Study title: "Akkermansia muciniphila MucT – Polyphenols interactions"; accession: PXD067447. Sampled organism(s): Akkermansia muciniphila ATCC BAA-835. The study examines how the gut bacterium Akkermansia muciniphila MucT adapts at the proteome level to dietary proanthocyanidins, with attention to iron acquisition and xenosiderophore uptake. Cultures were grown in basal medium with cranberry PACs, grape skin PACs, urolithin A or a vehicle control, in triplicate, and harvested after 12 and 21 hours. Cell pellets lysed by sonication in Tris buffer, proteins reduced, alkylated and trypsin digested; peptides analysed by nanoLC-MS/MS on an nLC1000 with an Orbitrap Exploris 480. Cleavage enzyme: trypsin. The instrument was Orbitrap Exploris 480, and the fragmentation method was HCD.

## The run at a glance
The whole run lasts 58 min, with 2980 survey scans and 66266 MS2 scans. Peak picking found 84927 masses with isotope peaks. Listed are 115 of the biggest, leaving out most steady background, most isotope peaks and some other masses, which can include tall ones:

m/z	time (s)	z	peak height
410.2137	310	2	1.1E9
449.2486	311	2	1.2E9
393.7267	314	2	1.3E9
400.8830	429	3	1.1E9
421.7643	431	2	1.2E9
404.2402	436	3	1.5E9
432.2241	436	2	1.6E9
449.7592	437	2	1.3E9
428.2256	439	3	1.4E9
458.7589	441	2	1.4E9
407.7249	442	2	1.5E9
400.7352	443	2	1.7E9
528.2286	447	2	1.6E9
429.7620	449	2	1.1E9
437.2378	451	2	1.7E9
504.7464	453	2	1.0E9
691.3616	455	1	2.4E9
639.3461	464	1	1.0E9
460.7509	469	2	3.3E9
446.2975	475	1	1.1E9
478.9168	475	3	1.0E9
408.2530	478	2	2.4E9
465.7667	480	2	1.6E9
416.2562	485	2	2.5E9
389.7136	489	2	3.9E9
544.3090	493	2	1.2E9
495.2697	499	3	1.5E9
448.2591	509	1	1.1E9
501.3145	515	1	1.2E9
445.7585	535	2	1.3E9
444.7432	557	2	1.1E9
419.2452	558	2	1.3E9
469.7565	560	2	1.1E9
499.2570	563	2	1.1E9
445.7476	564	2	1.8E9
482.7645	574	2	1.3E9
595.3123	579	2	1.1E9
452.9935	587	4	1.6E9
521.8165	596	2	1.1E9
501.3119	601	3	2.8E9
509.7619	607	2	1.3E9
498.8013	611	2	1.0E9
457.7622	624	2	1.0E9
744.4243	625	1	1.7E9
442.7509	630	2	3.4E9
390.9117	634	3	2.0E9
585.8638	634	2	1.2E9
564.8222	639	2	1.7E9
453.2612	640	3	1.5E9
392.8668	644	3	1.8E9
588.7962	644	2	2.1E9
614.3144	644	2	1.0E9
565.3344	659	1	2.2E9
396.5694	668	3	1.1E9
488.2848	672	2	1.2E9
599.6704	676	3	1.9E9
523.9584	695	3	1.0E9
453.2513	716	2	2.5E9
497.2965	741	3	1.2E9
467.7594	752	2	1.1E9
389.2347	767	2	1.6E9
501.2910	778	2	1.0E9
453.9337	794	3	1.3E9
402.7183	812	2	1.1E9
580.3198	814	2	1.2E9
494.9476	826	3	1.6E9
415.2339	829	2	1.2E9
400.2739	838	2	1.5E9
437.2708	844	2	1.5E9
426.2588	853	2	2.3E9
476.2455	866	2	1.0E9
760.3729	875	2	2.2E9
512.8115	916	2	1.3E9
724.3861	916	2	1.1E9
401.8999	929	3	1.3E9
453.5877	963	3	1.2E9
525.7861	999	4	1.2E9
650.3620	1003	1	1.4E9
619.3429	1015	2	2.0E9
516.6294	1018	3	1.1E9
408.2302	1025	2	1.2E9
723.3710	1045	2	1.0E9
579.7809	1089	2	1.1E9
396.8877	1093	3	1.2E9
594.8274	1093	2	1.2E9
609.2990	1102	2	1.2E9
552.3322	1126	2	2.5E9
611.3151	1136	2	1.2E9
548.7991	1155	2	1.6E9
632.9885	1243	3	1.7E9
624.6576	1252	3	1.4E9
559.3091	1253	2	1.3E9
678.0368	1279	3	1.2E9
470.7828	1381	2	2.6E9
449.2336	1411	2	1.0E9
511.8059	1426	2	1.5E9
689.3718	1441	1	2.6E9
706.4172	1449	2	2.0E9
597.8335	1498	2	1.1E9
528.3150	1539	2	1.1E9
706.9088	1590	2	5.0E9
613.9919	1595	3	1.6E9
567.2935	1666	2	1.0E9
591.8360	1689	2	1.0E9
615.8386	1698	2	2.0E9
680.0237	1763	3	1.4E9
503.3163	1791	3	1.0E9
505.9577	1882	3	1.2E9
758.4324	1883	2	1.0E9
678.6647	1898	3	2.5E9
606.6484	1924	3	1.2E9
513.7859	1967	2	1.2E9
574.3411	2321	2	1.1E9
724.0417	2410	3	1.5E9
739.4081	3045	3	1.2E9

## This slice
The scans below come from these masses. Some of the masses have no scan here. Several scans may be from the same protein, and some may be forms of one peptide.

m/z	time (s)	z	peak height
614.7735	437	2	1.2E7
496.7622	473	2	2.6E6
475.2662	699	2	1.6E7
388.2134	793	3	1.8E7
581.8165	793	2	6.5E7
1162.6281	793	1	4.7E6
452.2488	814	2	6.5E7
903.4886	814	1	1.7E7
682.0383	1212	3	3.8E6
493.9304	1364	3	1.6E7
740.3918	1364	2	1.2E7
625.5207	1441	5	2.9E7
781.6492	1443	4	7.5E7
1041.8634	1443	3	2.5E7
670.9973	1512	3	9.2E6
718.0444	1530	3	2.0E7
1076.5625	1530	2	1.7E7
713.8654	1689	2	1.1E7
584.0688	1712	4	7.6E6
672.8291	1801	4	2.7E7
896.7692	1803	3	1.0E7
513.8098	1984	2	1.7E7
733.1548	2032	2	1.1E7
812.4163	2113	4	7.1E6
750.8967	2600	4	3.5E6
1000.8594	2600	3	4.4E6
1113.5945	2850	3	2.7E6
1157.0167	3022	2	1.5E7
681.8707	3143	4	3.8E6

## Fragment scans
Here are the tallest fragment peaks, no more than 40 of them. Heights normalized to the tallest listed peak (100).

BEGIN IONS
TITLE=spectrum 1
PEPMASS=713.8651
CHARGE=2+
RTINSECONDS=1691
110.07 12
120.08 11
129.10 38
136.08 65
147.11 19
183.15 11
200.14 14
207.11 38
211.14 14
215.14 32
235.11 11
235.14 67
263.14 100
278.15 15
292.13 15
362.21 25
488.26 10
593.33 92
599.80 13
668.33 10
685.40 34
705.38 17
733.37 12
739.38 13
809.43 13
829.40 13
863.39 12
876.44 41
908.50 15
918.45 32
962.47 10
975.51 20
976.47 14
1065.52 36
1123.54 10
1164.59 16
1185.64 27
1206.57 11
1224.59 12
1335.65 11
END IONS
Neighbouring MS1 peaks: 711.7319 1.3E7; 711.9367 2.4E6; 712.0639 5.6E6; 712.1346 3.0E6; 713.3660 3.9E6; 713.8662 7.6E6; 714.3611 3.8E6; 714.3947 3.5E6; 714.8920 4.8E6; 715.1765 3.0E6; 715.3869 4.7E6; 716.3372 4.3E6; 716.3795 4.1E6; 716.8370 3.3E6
Marked peaks:
m/z 733.37: y7
m/z 918.45: y9 +GQ
m/z 1065.52: y10 +F
m/z 1164.59: y11 +V
m/z 263.14: b2 +VY
m/z 362.21: b3 +V
m/z 1123.54: b10
m/z 1224.59: b11 +T
m/z 1206.57: b11-H2O
m/z 235.14: a2
m/z 215.14: int(TL)
m/z 120.08: immonium F
m/z 136.08: immonium Y
Rank 1: VYVFGQGDKETLA
Confidence: almost certain, 99%
Protein: Uncharacterized protein (Amuc_0533, B2UP01)

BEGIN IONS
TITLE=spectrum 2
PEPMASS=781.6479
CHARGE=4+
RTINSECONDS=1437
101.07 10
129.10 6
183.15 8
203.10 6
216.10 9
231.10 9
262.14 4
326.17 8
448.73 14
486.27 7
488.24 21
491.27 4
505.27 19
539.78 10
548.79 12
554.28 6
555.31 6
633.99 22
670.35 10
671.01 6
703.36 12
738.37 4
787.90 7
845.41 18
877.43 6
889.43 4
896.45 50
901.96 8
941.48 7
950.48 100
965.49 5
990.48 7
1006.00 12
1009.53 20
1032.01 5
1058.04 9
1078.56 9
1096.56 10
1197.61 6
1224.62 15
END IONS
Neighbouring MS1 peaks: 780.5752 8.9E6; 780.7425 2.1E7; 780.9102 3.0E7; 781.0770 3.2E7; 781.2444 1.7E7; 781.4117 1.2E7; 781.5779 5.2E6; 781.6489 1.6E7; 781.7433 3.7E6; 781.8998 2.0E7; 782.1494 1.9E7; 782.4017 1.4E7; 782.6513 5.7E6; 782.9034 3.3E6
Marked peaks:
m/z 262.14: y2 +DK
m/z 488.24: y4 +PE
m/z 703.36: y6 +SK
m/z 889.43: y8 +AD
m/z 990.48: y9 +T
m/z 738.37: y13(2+)
m/z 787.90: y14(2+) +V
m/z 845.41: y15(2+) +D
m/z 901.96: y16(2+) +I
m/z 950.48: y17(2+) +P
m/z 633.99: y17(3+)
m/z 1058.04: y19(2+) +SQ
m/z 231.10: b2 +TE
m/z 486.27: b4 +VR
m/z 670.35: b6 +PS
m/z 896.45: b8 +PE
m/z 448.73: b8(2+)
m/z 1009.53: b9 +L
m/z 505.27: b9(2+)
m/z 1096.56: b10 +S
m/z 548.79: b10(2+)
m/z 1224.62: b11 +Q
m/z 129.10: y1-H2O
m/z 941.48: y17-H2O(2+)
m/z 1006.00: y18-NH3(2+)
m/z 1078.56: b10-H2O
m/z 539.78: b10-H2O(2+)
m/z 203.10: a2
m/z 216.10: int(SQ)
m/z 326.17: int(PID)
m/z 101.07: immonium Q
Rank 1: TEVRPSPELSQPIDVEVEKTADSKPEDK
Confidence: almost certain, 99%
Protein: Sec-independent protein translocase protein TatA (tatA, B2UMD4)

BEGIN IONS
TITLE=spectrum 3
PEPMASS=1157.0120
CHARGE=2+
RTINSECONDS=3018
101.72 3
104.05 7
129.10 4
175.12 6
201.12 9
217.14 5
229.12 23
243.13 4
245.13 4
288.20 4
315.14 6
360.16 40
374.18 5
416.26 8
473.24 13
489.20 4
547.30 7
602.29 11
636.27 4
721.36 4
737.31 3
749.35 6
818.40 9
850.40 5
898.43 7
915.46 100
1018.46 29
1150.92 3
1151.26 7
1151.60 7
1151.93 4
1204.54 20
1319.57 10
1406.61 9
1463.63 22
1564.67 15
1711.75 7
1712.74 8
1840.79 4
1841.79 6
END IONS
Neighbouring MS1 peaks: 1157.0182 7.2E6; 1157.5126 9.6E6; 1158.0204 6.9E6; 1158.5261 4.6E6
Marked peaks: no assignments
Rank 1: no confident match

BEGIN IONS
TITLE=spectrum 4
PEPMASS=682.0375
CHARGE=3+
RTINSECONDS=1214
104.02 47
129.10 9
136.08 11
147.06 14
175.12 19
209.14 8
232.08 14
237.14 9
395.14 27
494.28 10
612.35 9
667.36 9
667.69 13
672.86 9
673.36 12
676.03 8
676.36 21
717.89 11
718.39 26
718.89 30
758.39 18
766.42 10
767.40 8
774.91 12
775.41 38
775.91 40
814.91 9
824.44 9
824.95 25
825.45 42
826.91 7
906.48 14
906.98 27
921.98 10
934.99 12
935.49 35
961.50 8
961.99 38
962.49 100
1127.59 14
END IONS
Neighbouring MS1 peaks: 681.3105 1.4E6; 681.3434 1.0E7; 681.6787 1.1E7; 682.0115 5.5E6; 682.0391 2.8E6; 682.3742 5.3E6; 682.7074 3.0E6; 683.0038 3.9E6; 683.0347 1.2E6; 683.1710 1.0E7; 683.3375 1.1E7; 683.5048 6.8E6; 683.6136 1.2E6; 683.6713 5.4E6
Marked peaks:
m/z 175.12: y1 +R
m/z 494.28: y8(2+)
m/z 935.49: b17(2+)
m/z 814.91: y14-NH3(2+)
m/z 921.98: y16-NH3(2+)
m/z 826.91: b15-NH3(2+)
m/z 676.03: p-H2O(3+)
m/z 676.36: p-NH3(3+)
Rank 1: LATLAMRGNETFRHAVTR
Confidence: about even, 60%
Other contenders: anything else (about even, 40%)
Protein: Beta-ketoacyl-[acyl-carrier-protein] synthase III (fabH, B2UPJ0), if the peptide is right

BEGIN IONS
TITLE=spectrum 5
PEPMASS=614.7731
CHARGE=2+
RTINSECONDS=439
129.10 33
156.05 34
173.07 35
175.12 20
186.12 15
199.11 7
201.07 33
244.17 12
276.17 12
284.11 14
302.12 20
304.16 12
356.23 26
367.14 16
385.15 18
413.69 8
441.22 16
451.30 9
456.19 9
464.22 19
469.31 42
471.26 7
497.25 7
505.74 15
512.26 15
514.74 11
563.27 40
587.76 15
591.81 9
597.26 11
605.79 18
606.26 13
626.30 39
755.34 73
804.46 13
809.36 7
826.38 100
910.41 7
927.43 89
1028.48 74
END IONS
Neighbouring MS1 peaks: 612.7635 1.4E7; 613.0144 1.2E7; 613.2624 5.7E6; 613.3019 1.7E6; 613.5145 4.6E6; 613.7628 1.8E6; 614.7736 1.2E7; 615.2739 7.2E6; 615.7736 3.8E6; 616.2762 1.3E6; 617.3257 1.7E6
Marked peaks:
m/z 175.12: y1 +R
m/z 304.16: y2 +E
m/z 441.22: y3 +H
m/z 626.30: y5 +NA
m/z 755.34: y6 +E
m/z 826.38: y7 +A
m/z 413.69: y7(2+)
m/z 927.43: y8 +T
m/z 464.22: y8(2+)
m/z 1028.48: y9 +T
m/z 514.74: y9(2+)
m/z 563.27: y10(2+) +P
m/z 201.07: b2 +CP
m/z 302.12: b3 +T
m/z 809.36: y7-NH3
m/z 910.41: y8-NH3
m/z 505.74: y9-H2O(2+)
m/z 284.11: b3-H2O
m/z 385.15: b4-H2O
m/z 456.19: b5-H2O
m/z 173.07: a2
m/z 606.26: p-NH3(2+)
m/z 199.11: int(PT)
Rank 1: CPTTAENAHER
Confidence: almost certain, 99%
Protein: Beta-ketoacyl-[acyl-carrier-protein] synthase III (fabH, B2UPJ0)

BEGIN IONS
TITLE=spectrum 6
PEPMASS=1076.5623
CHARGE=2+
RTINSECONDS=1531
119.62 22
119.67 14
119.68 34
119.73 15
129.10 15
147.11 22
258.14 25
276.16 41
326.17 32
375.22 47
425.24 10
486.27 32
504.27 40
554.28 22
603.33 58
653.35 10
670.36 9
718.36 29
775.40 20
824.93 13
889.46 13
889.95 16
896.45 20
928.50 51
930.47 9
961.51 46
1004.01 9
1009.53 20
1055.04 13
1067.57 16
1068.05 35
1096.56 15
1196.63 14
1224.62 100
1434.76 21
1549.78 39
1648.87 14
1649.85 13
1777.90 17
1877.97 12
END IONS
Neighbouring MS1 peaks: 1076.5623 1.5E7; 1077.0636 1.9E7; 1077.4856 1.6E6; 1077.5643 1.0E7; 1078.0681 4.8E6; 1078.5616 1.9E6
Relative to scan 2, this peptide measures about 971.45 Da lighter. Shared peaks include scan 2's b4, b6, b8, b9, b10 and b11.
Marked peaks:
m/z 147.11: y1 +K
m/z 276.16: y2 +E
m/z 375.22: y3 +V
m/z 504.27: y4 +E
m/z 603.33: y5 +V
m/z 718.36: y6 +D
m/z 928.50: y8 +PI
m/z 961.51: y17(2+)
m/z 486.27: b4
m/z 670.36: b6 +PS
m/z 896.45: b8 +PE
m/z 1009.53: b9 +L
m/z 1096.56: b10 +S
m/z 1224.62: b11 +Q
m/z 1434.76: b13 +PI
m/z 1549.78: b14 +D
m/z 775.40: b14(2+)
m/z 1648.87: b15 +V
m/z 824.93: b15(2+)
m/z 1777.90: b16 +E
m/z 889.46: b16(2+)
m/z 129.10: y1-H2O
m/z 258.14: y2-H2O
m/z 930.47: b17-NH3(2+)
m/z 1196.63: a11
m/z 1068.05: p-NH3(2+)
m/z 326.17: int(PID)
m/z 425.24: int(PIDV)
m/z 554.28: int(PIDVE)
m/z 653.35: int(PIDVEV)
m/z 889.95: b16(2+) M+1
Rank 1: TEVRPSPELSQPIDVEVEK
Confidence: almost certain, 99%
Protein: Sec-independent protein translocase protein TatA (tatA, B2UMD4)

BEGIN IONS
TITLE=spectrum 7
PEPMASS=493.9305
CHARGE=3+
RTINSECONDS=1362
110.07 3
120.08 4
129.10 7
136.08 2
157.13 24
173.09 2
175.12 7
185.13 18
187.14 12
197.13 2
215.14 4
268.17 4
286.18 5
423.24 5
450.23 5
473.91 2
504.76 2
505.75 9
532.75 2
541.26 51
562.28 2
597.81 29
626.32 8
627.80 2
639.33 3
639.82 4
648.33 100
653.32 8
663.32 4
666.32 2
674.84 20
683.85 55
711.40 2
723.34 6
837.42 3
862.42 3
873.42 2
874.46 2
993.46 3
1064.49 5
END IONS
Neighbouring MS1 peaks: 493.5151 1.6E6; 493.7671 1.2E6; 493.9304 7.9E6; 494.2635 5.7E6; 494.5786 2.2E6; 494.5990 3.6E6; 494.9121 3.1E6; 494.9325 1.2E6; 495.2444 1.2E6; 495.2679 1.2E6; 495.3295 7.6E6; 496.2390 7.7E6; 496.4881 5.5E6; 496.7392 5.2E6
Marked peaks:
m/z 175.12: y1 +R
m/z 423.24: y3 +TF
m/z 666.32: y5 +NE
m/z 723.34: y6 +G
m/z 505.75: y8(2+) +MR
m/z 541.26: y9(2+) +A
m/z 597.81: y10(2+) +L
m/z 648.33: y11(2+) +T
m/z 683.85: y12(2+) +A
m/z 185.13: b2 +LA
m/z 286.18: b3 +T
m/z 862.42: y7-NH3
m/z 993.46: y8-NH3
m/z 1064.49: y9-NH3
m/z 532.75: y9-NH3(2+)
m/z 639.33: y11-H2O(2+)
m/z 639.82: y11-NH3(2+)
m/z 674.84: y12-H2O(2+)
m/z 268.17: b3-H2O
m/z 157.13: a2
m/z 173.09: int(AT)
m/z 187.14: int(TL-CO)
m/z 197.13: int(TL-H2O)
m/z 215.14: int(TL)
m/z 120.08: immonium F
Rank 1: LATLAMRGNETFR
Confidence: almost certain, 99%
Protein: Beta-ketoacyl-[acyl-carrier-protein] synthase III (fabH, B2UPJ0)

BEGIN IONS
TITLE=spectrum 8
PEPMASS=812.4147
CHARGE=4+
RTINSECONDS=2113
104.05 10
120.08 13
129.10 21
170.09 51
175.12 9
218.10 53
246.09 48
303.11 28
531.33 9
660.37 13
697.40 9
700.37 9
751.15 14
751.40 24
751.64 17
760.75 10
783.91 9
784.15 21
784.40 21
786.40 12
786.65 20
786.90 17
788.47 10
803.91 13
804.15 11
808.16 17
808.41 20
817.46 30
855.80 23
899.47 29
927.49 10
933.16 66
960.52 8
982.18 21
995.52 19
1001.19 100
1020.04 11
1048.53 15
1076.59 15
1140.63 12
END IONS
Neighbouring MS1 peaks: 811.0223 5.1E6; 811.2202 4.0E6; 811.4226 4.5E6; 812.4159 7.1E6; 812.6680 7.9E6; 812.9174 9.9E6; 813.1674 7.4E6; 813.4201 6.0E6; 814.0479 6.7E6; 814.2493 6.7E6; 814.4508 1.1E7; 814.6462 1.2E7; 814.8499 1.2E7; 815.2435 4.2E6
Marked peaks:
m/z 175.12: y1 +R
m/z 531.33: y5
m/z 660.37: y6 +E
m/z 788.47: y7 +K
m/z 960.52: y9 +GD
m/z 1020.04: y18(2+)
m/z 1076.59: y19(2+) +I
m/z 1140.63: y20(2+) +K
m/z 760.75: y20(3+)
m/z 817.46: y22(3+) +GL
m/z 855.80: y23(3+) +D
m/z 899.47: y24(3+) +M
m/z 933.16: y25(3+) +T
m/z 982.18: y26(3+) +F
m/z 1001.19: y27(3+) +G
m/z 751.15: y27(4+)
m/z 783.91: y28(4+) +M
m/z 246.09: b2 +NM
m/z 303.11: b3 +G
m/z 218.10: a2
m/z 808.16: p-NH3(4+)
m/z 104.05: immonium M
m/z 120.08: immonium F
m/z 751.40: y27(4+) M+1
m/z 751.64: y27(4+) M+2
m/z 784.15: y28(4+) M+1
m/z 784.40: y28(4+) M+2
m/z 808.41: p-NH3(4+) M+1
Rank 1: NMGFTMDGLKITQRVYVFGQGDKETLAAR
Confidence: almost certain, 99%
Protein: Uncharacterized protein (Amuc_0533, B2UP01)

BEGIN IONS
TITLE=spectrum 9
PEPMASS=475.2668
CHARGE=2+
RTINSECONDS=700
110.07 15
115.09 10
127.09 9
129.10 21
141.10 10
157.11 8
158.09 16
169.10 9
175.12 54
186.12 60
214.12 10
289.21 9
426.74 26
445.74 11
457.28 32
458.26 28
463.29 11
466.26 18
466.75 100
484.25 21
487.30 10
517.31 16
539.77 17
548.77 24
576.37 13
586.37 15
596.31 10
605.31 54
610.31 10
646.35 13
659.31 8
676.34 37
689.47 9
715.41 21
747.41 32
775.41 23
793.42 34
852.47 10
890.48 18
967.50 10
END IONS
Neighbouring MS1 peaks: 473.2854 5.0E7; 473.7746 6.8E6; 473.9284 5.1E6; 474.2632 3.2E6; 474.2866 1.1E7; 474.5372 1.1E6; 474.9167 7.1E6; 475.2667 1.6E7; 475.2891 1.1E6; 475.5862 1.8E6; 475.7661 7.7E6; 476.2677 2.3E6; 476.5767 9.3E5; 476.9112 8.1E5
Marked peaks:
m/z 175.12: y1 +R
m/z 517.31: y5
m/z 646.35: y6 +E
m/z 793.42: y7 +F
m/z 676.34: b6
m/z 775.41: b7 +V
m/z 157.11: y1-H2O
m/z 158.09: y1-NH3
m/z 659.31: b6-NH3
m/z 747.41: a7
m/z 466.26: p-H2O(2+)
m/z 466.75: p-NH3(2+)
Rank 1: RFESVGVR
Confidence: almost certain, 99%
Protein: 3-deoxy-D-manno-octulosonic acid transferase (Amuc_0474, B2UNU2)
Looks chimeric with: NVLEDHEVRPSK (3+, m/z 474.92): b2 214.12, y4 487.30, y6 715.41, y7 852.47, y8 967.50

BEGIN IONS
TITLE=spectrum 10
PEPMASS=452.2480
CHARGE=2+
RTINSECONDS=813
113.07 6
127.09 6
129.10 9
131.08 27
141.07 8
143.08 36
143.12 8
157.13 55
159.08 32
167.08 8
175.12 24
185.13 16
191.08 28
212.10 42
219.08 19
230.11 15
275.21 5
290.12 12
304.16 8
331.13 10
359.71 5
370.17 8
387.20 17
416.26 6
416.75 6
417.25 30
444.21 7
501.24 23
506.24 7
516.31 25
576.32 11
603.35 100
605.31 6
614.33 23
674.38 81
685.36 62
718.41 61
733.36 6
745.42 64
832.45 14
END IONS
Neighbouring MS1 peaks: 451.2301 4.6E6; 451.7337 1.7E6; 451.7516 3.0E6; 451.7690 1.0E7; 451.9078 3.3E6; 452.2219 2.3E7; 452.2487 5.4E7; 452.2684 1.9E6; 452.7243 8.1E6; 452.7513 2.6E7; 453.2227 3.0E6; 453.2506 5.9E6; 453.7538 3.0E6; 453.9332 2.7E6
Marked peaks:
m/z 175.12: y1 +R
m/z 304.16: y2 +E
m/z 417.25: y3 +I
m/z 516.31: y4 +V
m/z 603.35: y5 +S
m/z 674.38: y6 +A
m/z 745.42: y7 +A
m/z 832.45: y8 +S
m/z 159.08: b2 +AS
m/z 230.11: b3 +A
m/z 141.07: b2-H2O
m/z 212.10: b3-H2O
m/z 370.17: b5-H2O
m/z 131.08: a2
m/z 143.08: int(AA)
Rank 1: ASAASVIER
Confidence: almost certain, 99%
Protein: Beta-ketoacyl-[acyl-carrier-protein] synthase III (fabH, B2UPJ0)
Looks chimeric with: SMALNPDR (2+, m/z 452.22): b2 219.08, b3 290.12, y3 387.20, y4 501.24, y5 614.33, y6 685.36

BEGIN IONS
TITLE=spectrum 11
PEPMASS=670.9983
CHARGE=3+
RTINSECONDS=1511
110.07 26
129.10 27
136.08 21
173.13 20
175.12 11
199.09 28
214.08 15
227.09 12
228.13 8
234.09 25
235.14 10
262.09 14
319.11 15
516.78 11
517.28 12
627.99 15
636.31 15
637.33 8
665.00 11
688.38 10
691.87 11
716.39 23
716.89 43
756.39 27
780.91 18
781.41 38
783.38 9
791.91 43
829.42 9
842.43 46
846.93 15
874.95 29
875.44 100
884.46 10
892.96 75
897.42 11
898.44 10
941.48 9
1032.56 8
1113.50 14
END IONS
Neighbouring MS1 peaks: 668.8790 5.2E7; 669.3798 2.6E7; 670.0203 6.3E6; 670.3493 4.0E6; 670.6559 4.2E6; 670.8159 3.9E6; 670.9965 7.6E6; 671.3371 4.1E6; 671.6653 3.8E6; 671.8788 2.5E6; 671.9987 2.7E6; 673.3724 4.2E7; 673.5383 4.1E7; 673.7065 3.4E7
Marked peaks: no assignments
Rank 1: no confident match

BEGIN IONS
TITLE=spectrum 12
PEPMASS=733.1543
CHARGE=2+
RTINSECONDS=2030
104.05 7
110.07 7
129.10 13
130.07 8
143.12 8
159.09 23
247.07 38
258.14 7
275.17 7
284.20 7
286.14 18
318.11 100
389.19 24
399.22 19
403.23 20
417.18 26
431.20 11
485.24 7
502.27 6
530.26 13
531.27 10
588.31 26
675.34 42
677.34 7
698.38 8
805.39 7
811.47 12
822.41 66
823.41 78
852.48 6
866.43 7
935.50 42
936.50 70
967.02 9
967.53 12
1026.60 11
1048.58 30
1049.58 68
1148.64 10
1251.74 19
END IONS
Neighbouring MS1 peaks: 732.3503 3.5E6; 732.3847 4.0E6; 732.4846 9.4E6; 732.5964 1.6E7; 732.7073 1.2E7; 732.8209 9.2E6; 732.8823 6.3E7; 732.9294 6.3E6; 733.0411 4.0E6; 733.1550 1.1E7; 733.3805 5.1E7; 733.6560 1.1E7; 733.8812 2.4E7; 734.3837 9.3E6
Marked peaks: no assignments
Rank 1: none found
Some peaks fit a peptide that may have been co-isolated: MDAVLLFSGQGAQK (2+, m/z 732.88): b2 247.07, y2 275.17, b3 318.11, y4 403.23, b4 417.18, b5 530.26, y6 588.31, y7 675.34, y8 822.41, y9 935.50, y10 1048.58

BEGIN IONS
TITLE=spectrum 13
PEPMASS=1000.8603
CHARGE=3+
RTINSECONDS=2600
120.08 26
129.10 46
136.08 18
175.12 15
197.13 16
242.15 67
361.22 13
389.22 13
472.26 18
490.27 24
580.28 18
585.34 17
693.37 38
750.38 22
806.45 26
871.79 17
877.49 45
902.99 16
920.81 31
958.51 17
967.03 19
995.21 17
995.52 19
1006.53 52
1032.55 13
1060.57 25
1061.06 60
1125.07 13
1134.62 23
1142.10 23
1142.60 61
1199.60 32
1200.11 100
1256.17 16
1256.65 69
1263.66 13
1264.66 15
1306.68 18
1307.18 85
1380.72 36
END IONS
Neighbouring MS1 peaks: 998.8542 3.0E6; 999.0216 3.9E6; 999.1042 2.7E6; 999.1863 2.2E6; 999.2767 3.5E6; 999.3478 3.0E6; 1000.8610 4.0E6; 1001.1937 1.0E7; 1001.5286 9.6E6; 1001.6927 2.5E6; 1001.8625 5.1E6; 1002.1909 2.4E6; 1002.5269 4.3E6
Marked peaks:
m/z 175.12: y1 +R
m/z 580.28: y4 +QNY
m/z 693.37: y5 +L
m/z 806.45: y6 +I
m/z 877.49: y7 +A
m/z 1006.53: y8 +E
m/z 1134.62: y9 +K
m/z 1263.66: y10 +E
m/z 1060.57: y19(2+)
m/z 1142.10: y20(2+) +Y
m/z 1199.60: y21(2+) +D
m/z 1306.68: y23(2+) +TI
m/z 242.15: b3 +GAL
m/z 389.22: b4 +F
m/z 490.27: b5 +T
m/z 472.26: b5-H2O
m/z 585.34: b6-H2O
m/z 361.22: a4
m/z 120.08: immonium F
m/z 136.08: immonium Y
m/z 1142.60: y20(2+) M+1
m/z 1264.66: y10 M+1
Rank 1: GALFTIDYGMKAGALDLEKEAILQNYR
Confidence: almost certain, 99%
Protein: Uncharacterized protein (Amuc_0533, B2UP01)

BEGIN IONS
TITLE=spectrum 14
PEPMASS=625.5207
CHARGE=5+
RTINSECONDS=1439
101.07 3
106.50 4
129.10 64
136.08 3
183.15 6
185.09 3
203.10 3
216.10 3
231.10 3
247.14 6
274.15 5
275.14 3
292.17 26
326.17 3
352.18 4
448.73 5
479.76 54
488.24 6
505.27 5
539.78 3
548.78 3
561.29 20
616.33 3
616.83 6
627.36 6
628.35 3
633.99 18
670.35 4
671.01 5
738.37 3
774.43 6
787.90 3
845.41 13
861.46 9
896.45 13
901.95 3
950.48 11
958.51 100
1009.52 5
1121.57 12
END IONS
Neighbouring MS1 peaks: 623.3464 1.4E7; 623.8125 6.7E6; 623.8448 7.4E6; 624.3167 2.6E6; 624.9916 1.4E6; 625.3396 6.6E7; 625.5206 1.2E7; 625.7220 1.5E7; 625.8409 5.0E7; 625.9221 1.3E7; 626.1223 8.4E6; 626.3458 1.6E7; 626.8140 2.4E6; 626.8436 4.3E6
Same neutral mass as scan 2, in a different charge state and at about the same time. Recurring here: scan 2's b10(2+), y4, y13(2+), y14(2+), y15(2+), y16(2+), y17(2+) and y17(3+).
Marked peaks:
m/z 488.24: y4
m/z 616.33: y5 +K
m/z 352.18: y6(2+) +S
m/z 738.37: y13(2+)
m/z 787.90: y14(2+) +V
m/z 845.41: y15(2+) +D
m/z 901.95: y16(2+) +I
m/z 950.48: y17(2+) +P
m/z 633.99: y17(3+)
m/z 231.10: b2 +TE
m/z 292.17: b5(2+) +VRP
m/z 670.35: b6 +S
m/z 896.45: b8 +PE
m/z 448.73: b8(2+)
m/z 1009.52: b9 +L
m/z 505.27: b9(2+)
m/z 548.78: b10(2+) +S
m/z 129.10: y1-H2O
m/z 539.78: b10-H2O(2+)
m/z 203.10: a2
m/z 326.17: int(PID)
m/z 101.07: immonium Q
Rank 1: TEVRPSPELSQPIDVEVEKTADSKPEDK
Confidence: almost certain, 99%
Protein: Sec-independent protein translocase protein TatA (tatA, B2UMD4)
Looks chimeric with: KYPSFGNLAPR (2+, m/z 625.34): y6 627.36, y7 774.43, y8 861.46, y9 958.51, y10 1121.57

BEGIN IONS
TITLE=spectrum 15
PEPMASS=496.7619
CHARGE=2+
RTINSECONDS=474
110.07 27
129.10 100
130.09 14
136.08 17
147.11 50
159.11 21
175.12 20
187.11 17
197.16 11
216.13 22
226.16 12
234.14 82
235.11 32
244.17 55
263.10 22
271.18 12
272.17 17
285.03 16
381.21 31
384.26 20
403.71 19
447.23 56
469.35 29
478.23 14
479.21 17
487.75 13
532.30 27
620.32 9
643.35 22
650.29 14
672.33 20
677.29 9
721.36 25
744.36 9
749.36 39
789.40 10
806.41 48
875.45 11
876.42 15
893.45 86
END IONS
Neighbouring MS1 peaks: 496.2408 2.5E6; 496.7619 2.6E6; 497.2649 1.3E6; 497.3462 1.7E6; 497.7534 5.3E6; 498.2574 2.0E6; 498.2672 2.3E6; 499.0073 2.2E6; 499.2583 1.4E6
Marked peaks:
m/z 147.11: y1 +K
m/z 244.17: y2 +P
m/z 643.35: y5 +NRE
m/z 806.41: y6 +Y
m/z 403.71: y6(2+)
m/z 893.45: y7 +S
m/z 447.23: y7(2+)
m/z 187.11: b2 +VS
m/z 620.32: b5 +YNR
m/z 749.36: b6 +E
m/z 129.10: y1-H2O
m/z 130.09: y1-NH3
m/z 226.16: y2-H2O
m/z 789.40: y6-NH3
m/z 876.42: y7-NH3
m/z 159.11: a2
m/z 721.36: a6
m/z 487.75: p-H2O(2+)
m/z 136.08: immonium Y
Rank 1: VSYNREPK
Confidence: almost certain, 99%
Protein: 3-deoxy-D-manno-octulosonic acid transferase (Amuc_0474, B2UNU2)

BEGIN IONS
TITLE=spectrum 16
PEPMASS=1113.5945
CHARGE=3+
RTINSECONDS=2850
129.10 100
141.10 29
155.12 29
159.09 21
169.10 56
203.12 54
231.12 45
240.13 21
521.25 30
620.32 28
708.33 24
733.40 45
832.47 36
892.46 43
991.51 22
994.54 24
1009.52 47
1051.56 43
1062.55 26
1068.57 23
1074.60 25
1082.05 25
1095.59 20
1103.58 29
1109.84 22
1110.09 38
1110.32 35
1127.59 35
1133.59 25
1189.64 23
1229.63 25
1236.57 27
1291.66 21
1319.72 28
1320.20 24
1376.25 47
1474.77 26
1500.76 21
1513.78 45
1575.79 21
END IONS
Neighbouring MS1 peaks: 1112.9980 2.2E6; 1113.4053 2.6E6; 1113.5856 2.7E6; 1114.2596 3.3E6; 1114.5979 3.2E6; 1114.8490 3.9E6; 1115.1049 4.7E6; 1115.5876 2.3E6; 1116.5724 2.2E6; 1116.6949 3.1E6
Marked peaks:
m/z 708.33: y6
m/z 892.46: y8 +AI
m/z 991.51: y9 +V
m/z 1062.55: y10 +A
m/z 1133.59: y11 +A
m/z 1291.66: y13 +SA
m/z 1103.58: b20(2+)
Rank 1: LSIPEDKVFVNIEKYGNTSAAAVAIAFDEAR
Confidence: about even, 60%
Other contenders: anything else (about even, 40%)
Protein: Beta-ketoacyl-[acyl-carrier-protein] synthase III (fabH, B2UPJ0), if the peptide is right

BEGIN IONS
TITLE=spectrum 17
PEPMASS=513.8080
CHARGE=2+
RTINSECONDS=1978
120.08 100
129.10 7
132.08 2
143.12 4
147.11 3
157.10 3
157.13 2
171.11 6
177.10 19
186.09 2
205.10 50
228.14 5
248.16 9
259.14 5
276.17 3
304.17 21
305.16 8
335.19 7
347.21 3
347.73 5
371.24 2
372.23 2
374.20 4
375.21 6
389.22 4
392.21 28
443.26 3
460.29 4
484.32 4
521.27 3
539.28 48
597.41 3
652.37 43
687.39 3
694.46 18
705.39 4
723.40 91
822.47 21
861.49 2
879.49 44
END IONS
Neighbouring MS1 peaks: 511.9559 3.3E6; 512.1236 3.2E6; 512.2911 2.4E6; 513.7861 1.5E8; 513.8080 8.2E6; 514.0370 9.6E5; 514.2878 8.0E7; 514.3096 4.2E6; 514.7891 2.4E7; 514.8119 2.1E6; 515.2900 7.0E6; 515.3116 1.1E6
Marked peaks:
m/z 371.24: y3 +VPR
m/z 484.32: y4 +I
m/z 597.41: y5 +L
m/z 694.46: y6 +P
m/z 347.73: y6(2+)
m/z 186.09: b3 +AGG
m/z 120.08: immonium F
Rank 1: AGGFPLIVPR
Confidence: almost certain, 99%
Protein: 3-deoxy-D-manno-octulosonic acid transferase (Amuc_0474, B2UNU2)
Looks chimeric with: FGVALFGSTK (2+, m/z 513.79): y1 147.11, b2 205.10, y2 248.16, b3 304.17, y3 335.19, y4 392.21, y5 539.28, y6 652.37, y7 723.40, y8 822.47, y9 879.49

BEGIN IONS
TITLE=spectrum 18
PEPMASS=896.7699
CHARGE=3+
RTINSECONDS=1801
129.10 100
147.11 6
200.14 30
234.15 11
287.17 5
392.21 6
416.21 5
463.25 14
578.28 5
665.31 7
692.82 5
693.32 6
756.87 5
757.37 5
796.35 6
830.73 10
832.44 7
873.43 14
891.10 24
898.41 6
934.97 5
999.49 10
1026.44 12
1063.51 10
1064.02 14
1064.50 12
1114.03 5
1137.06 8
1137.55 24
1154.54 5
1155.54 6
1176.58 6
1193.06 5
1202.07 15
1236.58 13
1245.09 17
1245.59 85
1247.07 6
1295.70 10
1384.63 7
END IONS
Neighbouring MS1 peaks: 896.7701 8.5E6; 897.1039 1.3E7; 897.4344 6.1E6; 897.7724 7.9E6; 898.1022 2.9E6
Marked peaks:
m/z 147.11: y1 +K
m/z 234.15: y2 +S
m/z 392.21: y4 +SA
m/z 463.25: y5 +A
m/z 578.28: y6 +D
m/z 665.31: y7 +S
m/z 796.35: y8 +M
m/z 1026.44: y10 +ET
m/z 1154.54: y11 +K
m/z 1384.63: y13 +TE
m/z 692.82: y13(2+)
m/z 756.87: y14(2+) +K
m/z 1137.06: y20(2+)
m/z 1245.09: y22(2+) +SE
m/z 200.14: b2 +AK
m/z 287.17: b3 +S
m/z 416.21: b4 +E
m/z 1176.58: b10
m/z 129.10: y1-H2O
m/z 1193.06: y21-NH3(2+)
m/z 1236.58: y22-NH3(2+)
m/z 891.10: p-NH3(3+)
m/z 693.32: y13(2+) M+1
m/z 757.37: y14(2+) M+1
m/z 1155.54: y11 M+1
Rank 1: AKSEFEEELLKTEKETMSDASASK
Confidence: almost certain, 99%
Protein: Sec-independent protein translocase protein TatA (tatA, B2UMD4)

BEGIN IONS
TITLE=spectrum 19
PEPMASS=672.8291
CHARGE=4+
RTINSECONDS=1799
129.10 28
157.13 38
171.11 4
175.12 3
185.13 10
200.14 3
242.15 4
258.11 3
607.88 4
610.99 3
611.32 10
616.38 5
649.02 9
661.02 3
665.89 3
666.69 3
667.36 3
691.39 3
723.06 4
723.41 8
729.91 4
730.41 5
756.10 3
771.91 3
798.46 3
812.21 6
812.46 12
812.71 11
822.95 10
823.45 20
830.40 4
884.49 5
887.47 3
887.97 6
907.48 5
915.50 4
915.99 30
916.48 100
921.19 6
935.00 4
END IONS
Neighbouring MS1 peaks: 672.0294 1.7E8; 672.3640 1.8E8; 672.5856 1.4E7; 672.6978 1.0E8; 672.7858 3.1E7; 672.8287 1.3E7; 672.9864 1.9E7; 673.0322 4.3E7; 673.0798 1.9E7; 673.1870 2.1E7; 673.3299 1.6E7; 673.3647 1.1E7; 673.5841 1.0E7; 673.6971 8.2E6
Marked peaks:
m/z 830.40: y22(3+)
m/z 200.14: b2 +AK
m/z 129.10: y1-H2O
Rank 1: AKSEFEEELLKTEKETMSDASASK
Confidence: about even, 60%
Other contenders: anything else (about even, 40%)
Protein: Sec-independent protein translocase protein TatA (tatA, B2UMD4), if the peptide is right

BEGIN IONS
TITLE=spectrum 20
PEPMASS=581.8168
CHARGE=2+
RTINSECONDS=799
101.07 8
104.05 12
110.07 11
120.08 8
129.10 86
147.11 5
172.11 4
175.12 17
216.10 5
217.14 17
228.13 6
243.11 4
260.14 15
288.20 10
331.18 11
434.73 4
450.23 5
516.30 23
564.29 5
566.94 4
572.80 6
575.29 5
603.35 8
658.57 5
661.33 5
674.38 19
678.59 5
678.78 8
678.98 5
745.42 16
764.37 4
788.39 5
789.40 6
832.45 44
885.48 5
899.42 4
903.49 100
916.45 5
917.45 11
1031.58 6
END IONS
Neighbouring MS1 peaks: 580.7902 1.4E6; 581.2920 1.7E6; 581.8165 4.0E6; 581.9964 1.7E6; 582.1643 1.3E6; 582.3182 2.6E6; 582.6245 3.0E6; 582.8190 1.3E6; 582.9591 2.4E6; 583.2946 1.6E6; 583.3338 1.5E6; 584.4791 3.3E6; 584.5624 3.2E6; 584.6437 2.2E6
Against scan 10, the neutral mass is about 259.14 Da heavier. The peaks in common include that scan's y1, y5, y6, y7 and y8.
Marked peaks:
m/z 175.12: y1 +R
m/z 603.35: y5
m/z 674.38: y6 +A
m/z 745.42: y7 +A
m/z 832.45: y8 +S
m/z 903.49: y9 +A
m/z 1031.58: y10 +K
m/z 516.30: y10(2+)
m/z 260.14: b2 +MK
m/z 331.18: b3 +A
m/z 885.48: y9-H2O
m/z 243.11: b2-NH3
m/z 104.05: immonium M
Rank 1: MKASAASVIER
Confidence: almost certain, 99%
Protein: Beta-ketoacyl-[acyl-carrier-protein] synthase III (fabH, B2UPJ0)

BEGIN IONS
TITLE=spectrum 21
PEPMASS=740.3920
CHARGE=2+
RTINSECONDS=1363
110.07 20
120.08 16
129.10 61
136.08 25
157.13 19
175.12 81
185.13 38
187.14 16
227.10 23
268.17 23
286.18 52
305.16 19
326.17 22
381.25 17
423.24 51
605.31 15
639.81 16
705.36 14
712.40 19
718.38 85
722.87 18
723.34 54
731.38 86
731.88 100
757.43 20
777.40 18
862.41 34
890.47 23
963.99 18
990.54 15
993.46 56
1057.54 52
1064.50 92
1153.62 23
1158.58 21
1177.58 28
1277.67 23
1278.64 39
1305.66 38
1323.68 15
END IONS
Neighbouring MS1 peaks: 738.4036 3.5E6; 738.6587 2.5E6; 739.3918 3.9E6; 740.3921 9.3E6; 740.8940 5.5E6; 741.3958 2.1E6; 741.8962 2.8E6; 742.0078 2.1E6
The same neutral mass as scan 7, in a different charge state and at about the same time. Shared peaks include that scan's b2, b3, y1, y3 and y6.
Marked peaks:
m/z 175.12: y1 +R
m/z 423.24: y3 +TF
m/z 723.34: y6 +GNE
m/z 185.13: b2 +LA
m/z 286.18: b3 +T
m/z 757.43: b7
m/z 1057.54: b10 +GNE
m/z 1305.66: b12 +TF
m/z 305.16: y2-NH3
m/z 862.41: y7-NH3
m/z 993.46: y8-NH3
m/z 1064.50: y9-NH3
m/z 1177.58: y10-NH3
m/z 1278.64: y11-NH3
m/z 639.81: y11-NH3(2+)
m/z 268.17: b3-H2O
m/z 381.25: b4-H2O
m/z 157.13: a2
m/z 1277.67: a12
m/z 731.38: p-H2O(2+)
m/z 731.88: p-NH3(2+)
m/z 120.08: immonium F
Rank 1: LATLAMRGNETFR
Confidence: almost certain, 99%
Protein: Beta-ketoacyl-[acyl-carrier-protein] synthase III (fabH, B2UPJ0)

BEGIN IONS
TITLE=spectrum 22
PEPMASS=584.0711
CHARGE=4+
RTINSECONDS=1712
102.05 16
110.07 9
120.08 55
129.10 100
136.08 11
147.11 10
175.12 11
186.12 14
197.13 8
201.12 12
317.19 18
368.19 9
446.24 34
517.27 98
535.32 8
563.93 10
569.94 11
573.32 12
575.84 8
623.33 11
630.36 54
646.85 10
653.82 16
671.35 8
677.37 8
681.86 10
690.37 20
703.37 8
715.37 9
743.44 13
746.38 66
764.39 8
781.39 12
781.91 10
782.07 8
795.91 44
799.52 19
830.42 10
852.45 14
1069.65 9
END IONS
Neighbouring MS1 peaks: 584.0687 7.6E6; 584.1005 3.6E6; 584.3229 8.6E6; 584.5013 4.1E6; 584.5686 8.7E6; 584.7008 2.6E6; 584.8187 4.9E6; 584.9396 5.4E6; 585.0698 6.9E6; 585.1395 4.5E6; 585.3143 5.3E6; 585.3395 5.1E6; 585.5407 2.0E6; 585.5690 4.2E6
Marked peaks:
m/z 175.12: y1 +R
m/z 317.19: y3 +AA
m/z 446.24: y4 +E
m/z 517.27: y5 +A
m/z 630.36: y6 +I
m/z 743.44: y7 +L
m/z 186.12: b2 +GK
m/z 681.86: b14(2+)
m/z 746.38: b15(2+) +E
m/z 795.91: b16(2+) +V
m/z 852.45: b17(2+) +L
m/z 197.13: int(PV)
m/z 102.05: immonium E
m/z 110.07: immonium H
Rank 1: GKPVVLAASTHDGEEVLIAEAAR
Confidence: highly likely, 90%
Protein: 3-deoxy-D-manno-octulosonic acid transferase (Amuc_0474, B2UNU2)

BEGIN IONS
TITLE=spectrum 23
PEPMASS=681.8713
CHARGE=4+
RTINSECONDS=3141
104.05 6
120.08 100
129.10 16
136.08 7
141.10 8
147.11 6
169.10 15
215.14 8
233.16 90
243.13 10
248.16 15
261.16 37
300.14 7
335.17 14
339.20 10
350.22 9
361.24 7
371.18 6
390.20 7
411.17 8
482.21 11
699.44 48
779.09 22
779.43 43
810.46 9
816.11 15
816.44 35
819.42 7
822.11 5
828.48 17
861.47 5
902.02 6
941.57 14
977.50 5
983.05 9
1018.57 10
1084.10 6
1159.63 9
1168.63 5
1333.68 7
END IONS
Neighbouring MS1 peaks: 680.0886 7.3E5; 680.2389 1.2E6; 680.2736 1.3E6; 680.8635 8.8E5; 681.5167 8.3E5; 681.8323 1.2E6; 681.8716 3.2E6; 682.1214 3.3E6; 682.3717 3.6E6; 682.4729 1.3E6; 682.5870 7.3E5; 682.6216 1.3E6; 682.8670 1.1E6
Marked peaks:
m/z 147.11: y1 +K
m/z 248.16: y2 +T
m/z 977.50: b9
m/z 129.10: y1-H2O
m/z 104.05: immonium M
Rank 1: M(ox)KCLCILGVLASLATAQAATVLSTTTK
Confidence: about even, 50%
Other contenders: anything else (about even, 50%)
Protein: Ice-binding protein C-terminal domain-containing protein (AMLFYP55_00781, A0A6N2U7X6), if the peptide is right

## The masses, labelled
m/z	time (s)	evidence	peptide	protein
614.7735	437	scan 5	CPTTAENAHER	fabH
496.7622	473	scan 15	VSYNREPK	3-deoxy-D-manno-octulosonic acid transferase (B2UNU2)
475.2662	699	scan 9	RFESVGVR	3-deoxy-D-manno-octulosonic acid transferase (B2UNU2)
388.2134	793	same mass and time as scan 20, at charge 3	MKASAASVIER	fabH
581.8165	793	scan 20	MKASAASVIER	fabH
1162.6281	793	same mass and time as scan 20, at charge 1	MKASAASVIER	fabH
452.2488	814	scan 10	ASAASVIER	fabH
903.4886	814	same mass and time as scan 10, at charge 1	ASAASVIER	fabH
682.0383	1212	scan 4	LATLAMRGNETFRHAVTR (uncertain)	fabH, if the peptide is right
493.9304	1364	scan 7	LATLAMRGNETFR	fabH
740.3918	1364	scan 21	LATLAMRGNETFR	fabH
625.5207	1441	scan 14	TEVRPSPELSQPIDVEVEKTADSKPEDK	tatA
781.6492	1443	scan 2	TEVRPSPELSQPIDVEVEKTADSKPEDK	tatA
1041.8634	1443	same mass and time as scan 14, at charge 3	TEVRPSPELSQPIDVEVEKTADSKPEDK	tatA
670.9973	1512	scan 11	no label	-
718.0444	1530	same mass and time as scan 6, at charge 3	TEVRPSPELSQPIDVEVEK	tatA
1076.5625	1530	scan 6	TEVRPSPELSQPIDVEVEK	tatA
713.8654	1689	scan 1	VYVFGQGDKETLA	Uncharacterized protein (B2UP01)
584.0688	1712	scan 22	GKPVVLAASTHDGEEVLIAEAAR	3-deoxy-D-manno-octulosonic acid transferase (B2UNU2)
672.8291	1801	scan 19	AKSEFEEELLKTEKETMSDASASK (uncertain)	tatA, if the peptide is right
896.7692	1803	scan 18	AKSEFEEELLKTEKETMSDASASK	tatA
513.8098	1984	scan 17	AGGFPLIVPR	3-deoxy-D-manno-octulosonic acid transferase (B2UNU2)
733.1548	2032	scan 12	no label	-
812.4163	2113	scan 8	NMGFTMDGLKITQRVYVFGQGDKETLAAR	Uncharacterized protein (B2UP01)
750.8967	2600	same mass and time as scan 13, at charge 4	GALFTIDYGMKAGALDLEKEAILQNYR	Uncharacterized protein (B2UP01)
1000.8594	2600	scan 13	GALFTIDYGMKAGALDLEKEAILQNYR	Uncharacterized protein (B2UP01)
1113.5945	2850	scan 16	LSIPEDKVFVNIEKYGNTSAAAVAIAFDEAR (uncertain)	fabH, if the peptide is right
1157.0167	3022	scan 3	no label	-
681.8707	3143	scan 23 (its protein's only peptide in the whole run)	M(ox)KCLCILGVLASLATAQAATVLSTTTK (only a guess)	Ice-binding protein C-terminal domain-containing protein (A0A6N2U7X6), if the peptide is right (rests on one peptide)

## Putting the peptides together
- Scans 1, 8 and 13: 3 peptides of Uncharacterized protein (Amuc_0533, B2UP01). These scans cover residues 93-119 and 123-151 of its 167 residues.
- Scans 2, 6, 14 and 18: 3 peptides of Sec-independent protein translocase protein TatA (tatA, B2UMD4). These scans cover residues 48-99 of its 99 residues. Scan 19 may belong here too.
- Scans 5, 7, 10, 20 and 21: 4 peptides of Beta-ketoacyl-[acyl-carrier-protein] synthase III (fabH, B2UPJ0). These scans cover residues 213-236 and 242-252 of its 339 residues. Scans 4 and 16 may belong here too.
- Scans 9, 15, 17 and 22: 4 peptides of 3-deoxy-D-manno-octulosonic acid transferase (Amuc_0474, B2UNU2). These scans cover residues 48-55, 196-203, 239-261 and 263-272 of its 428 residues.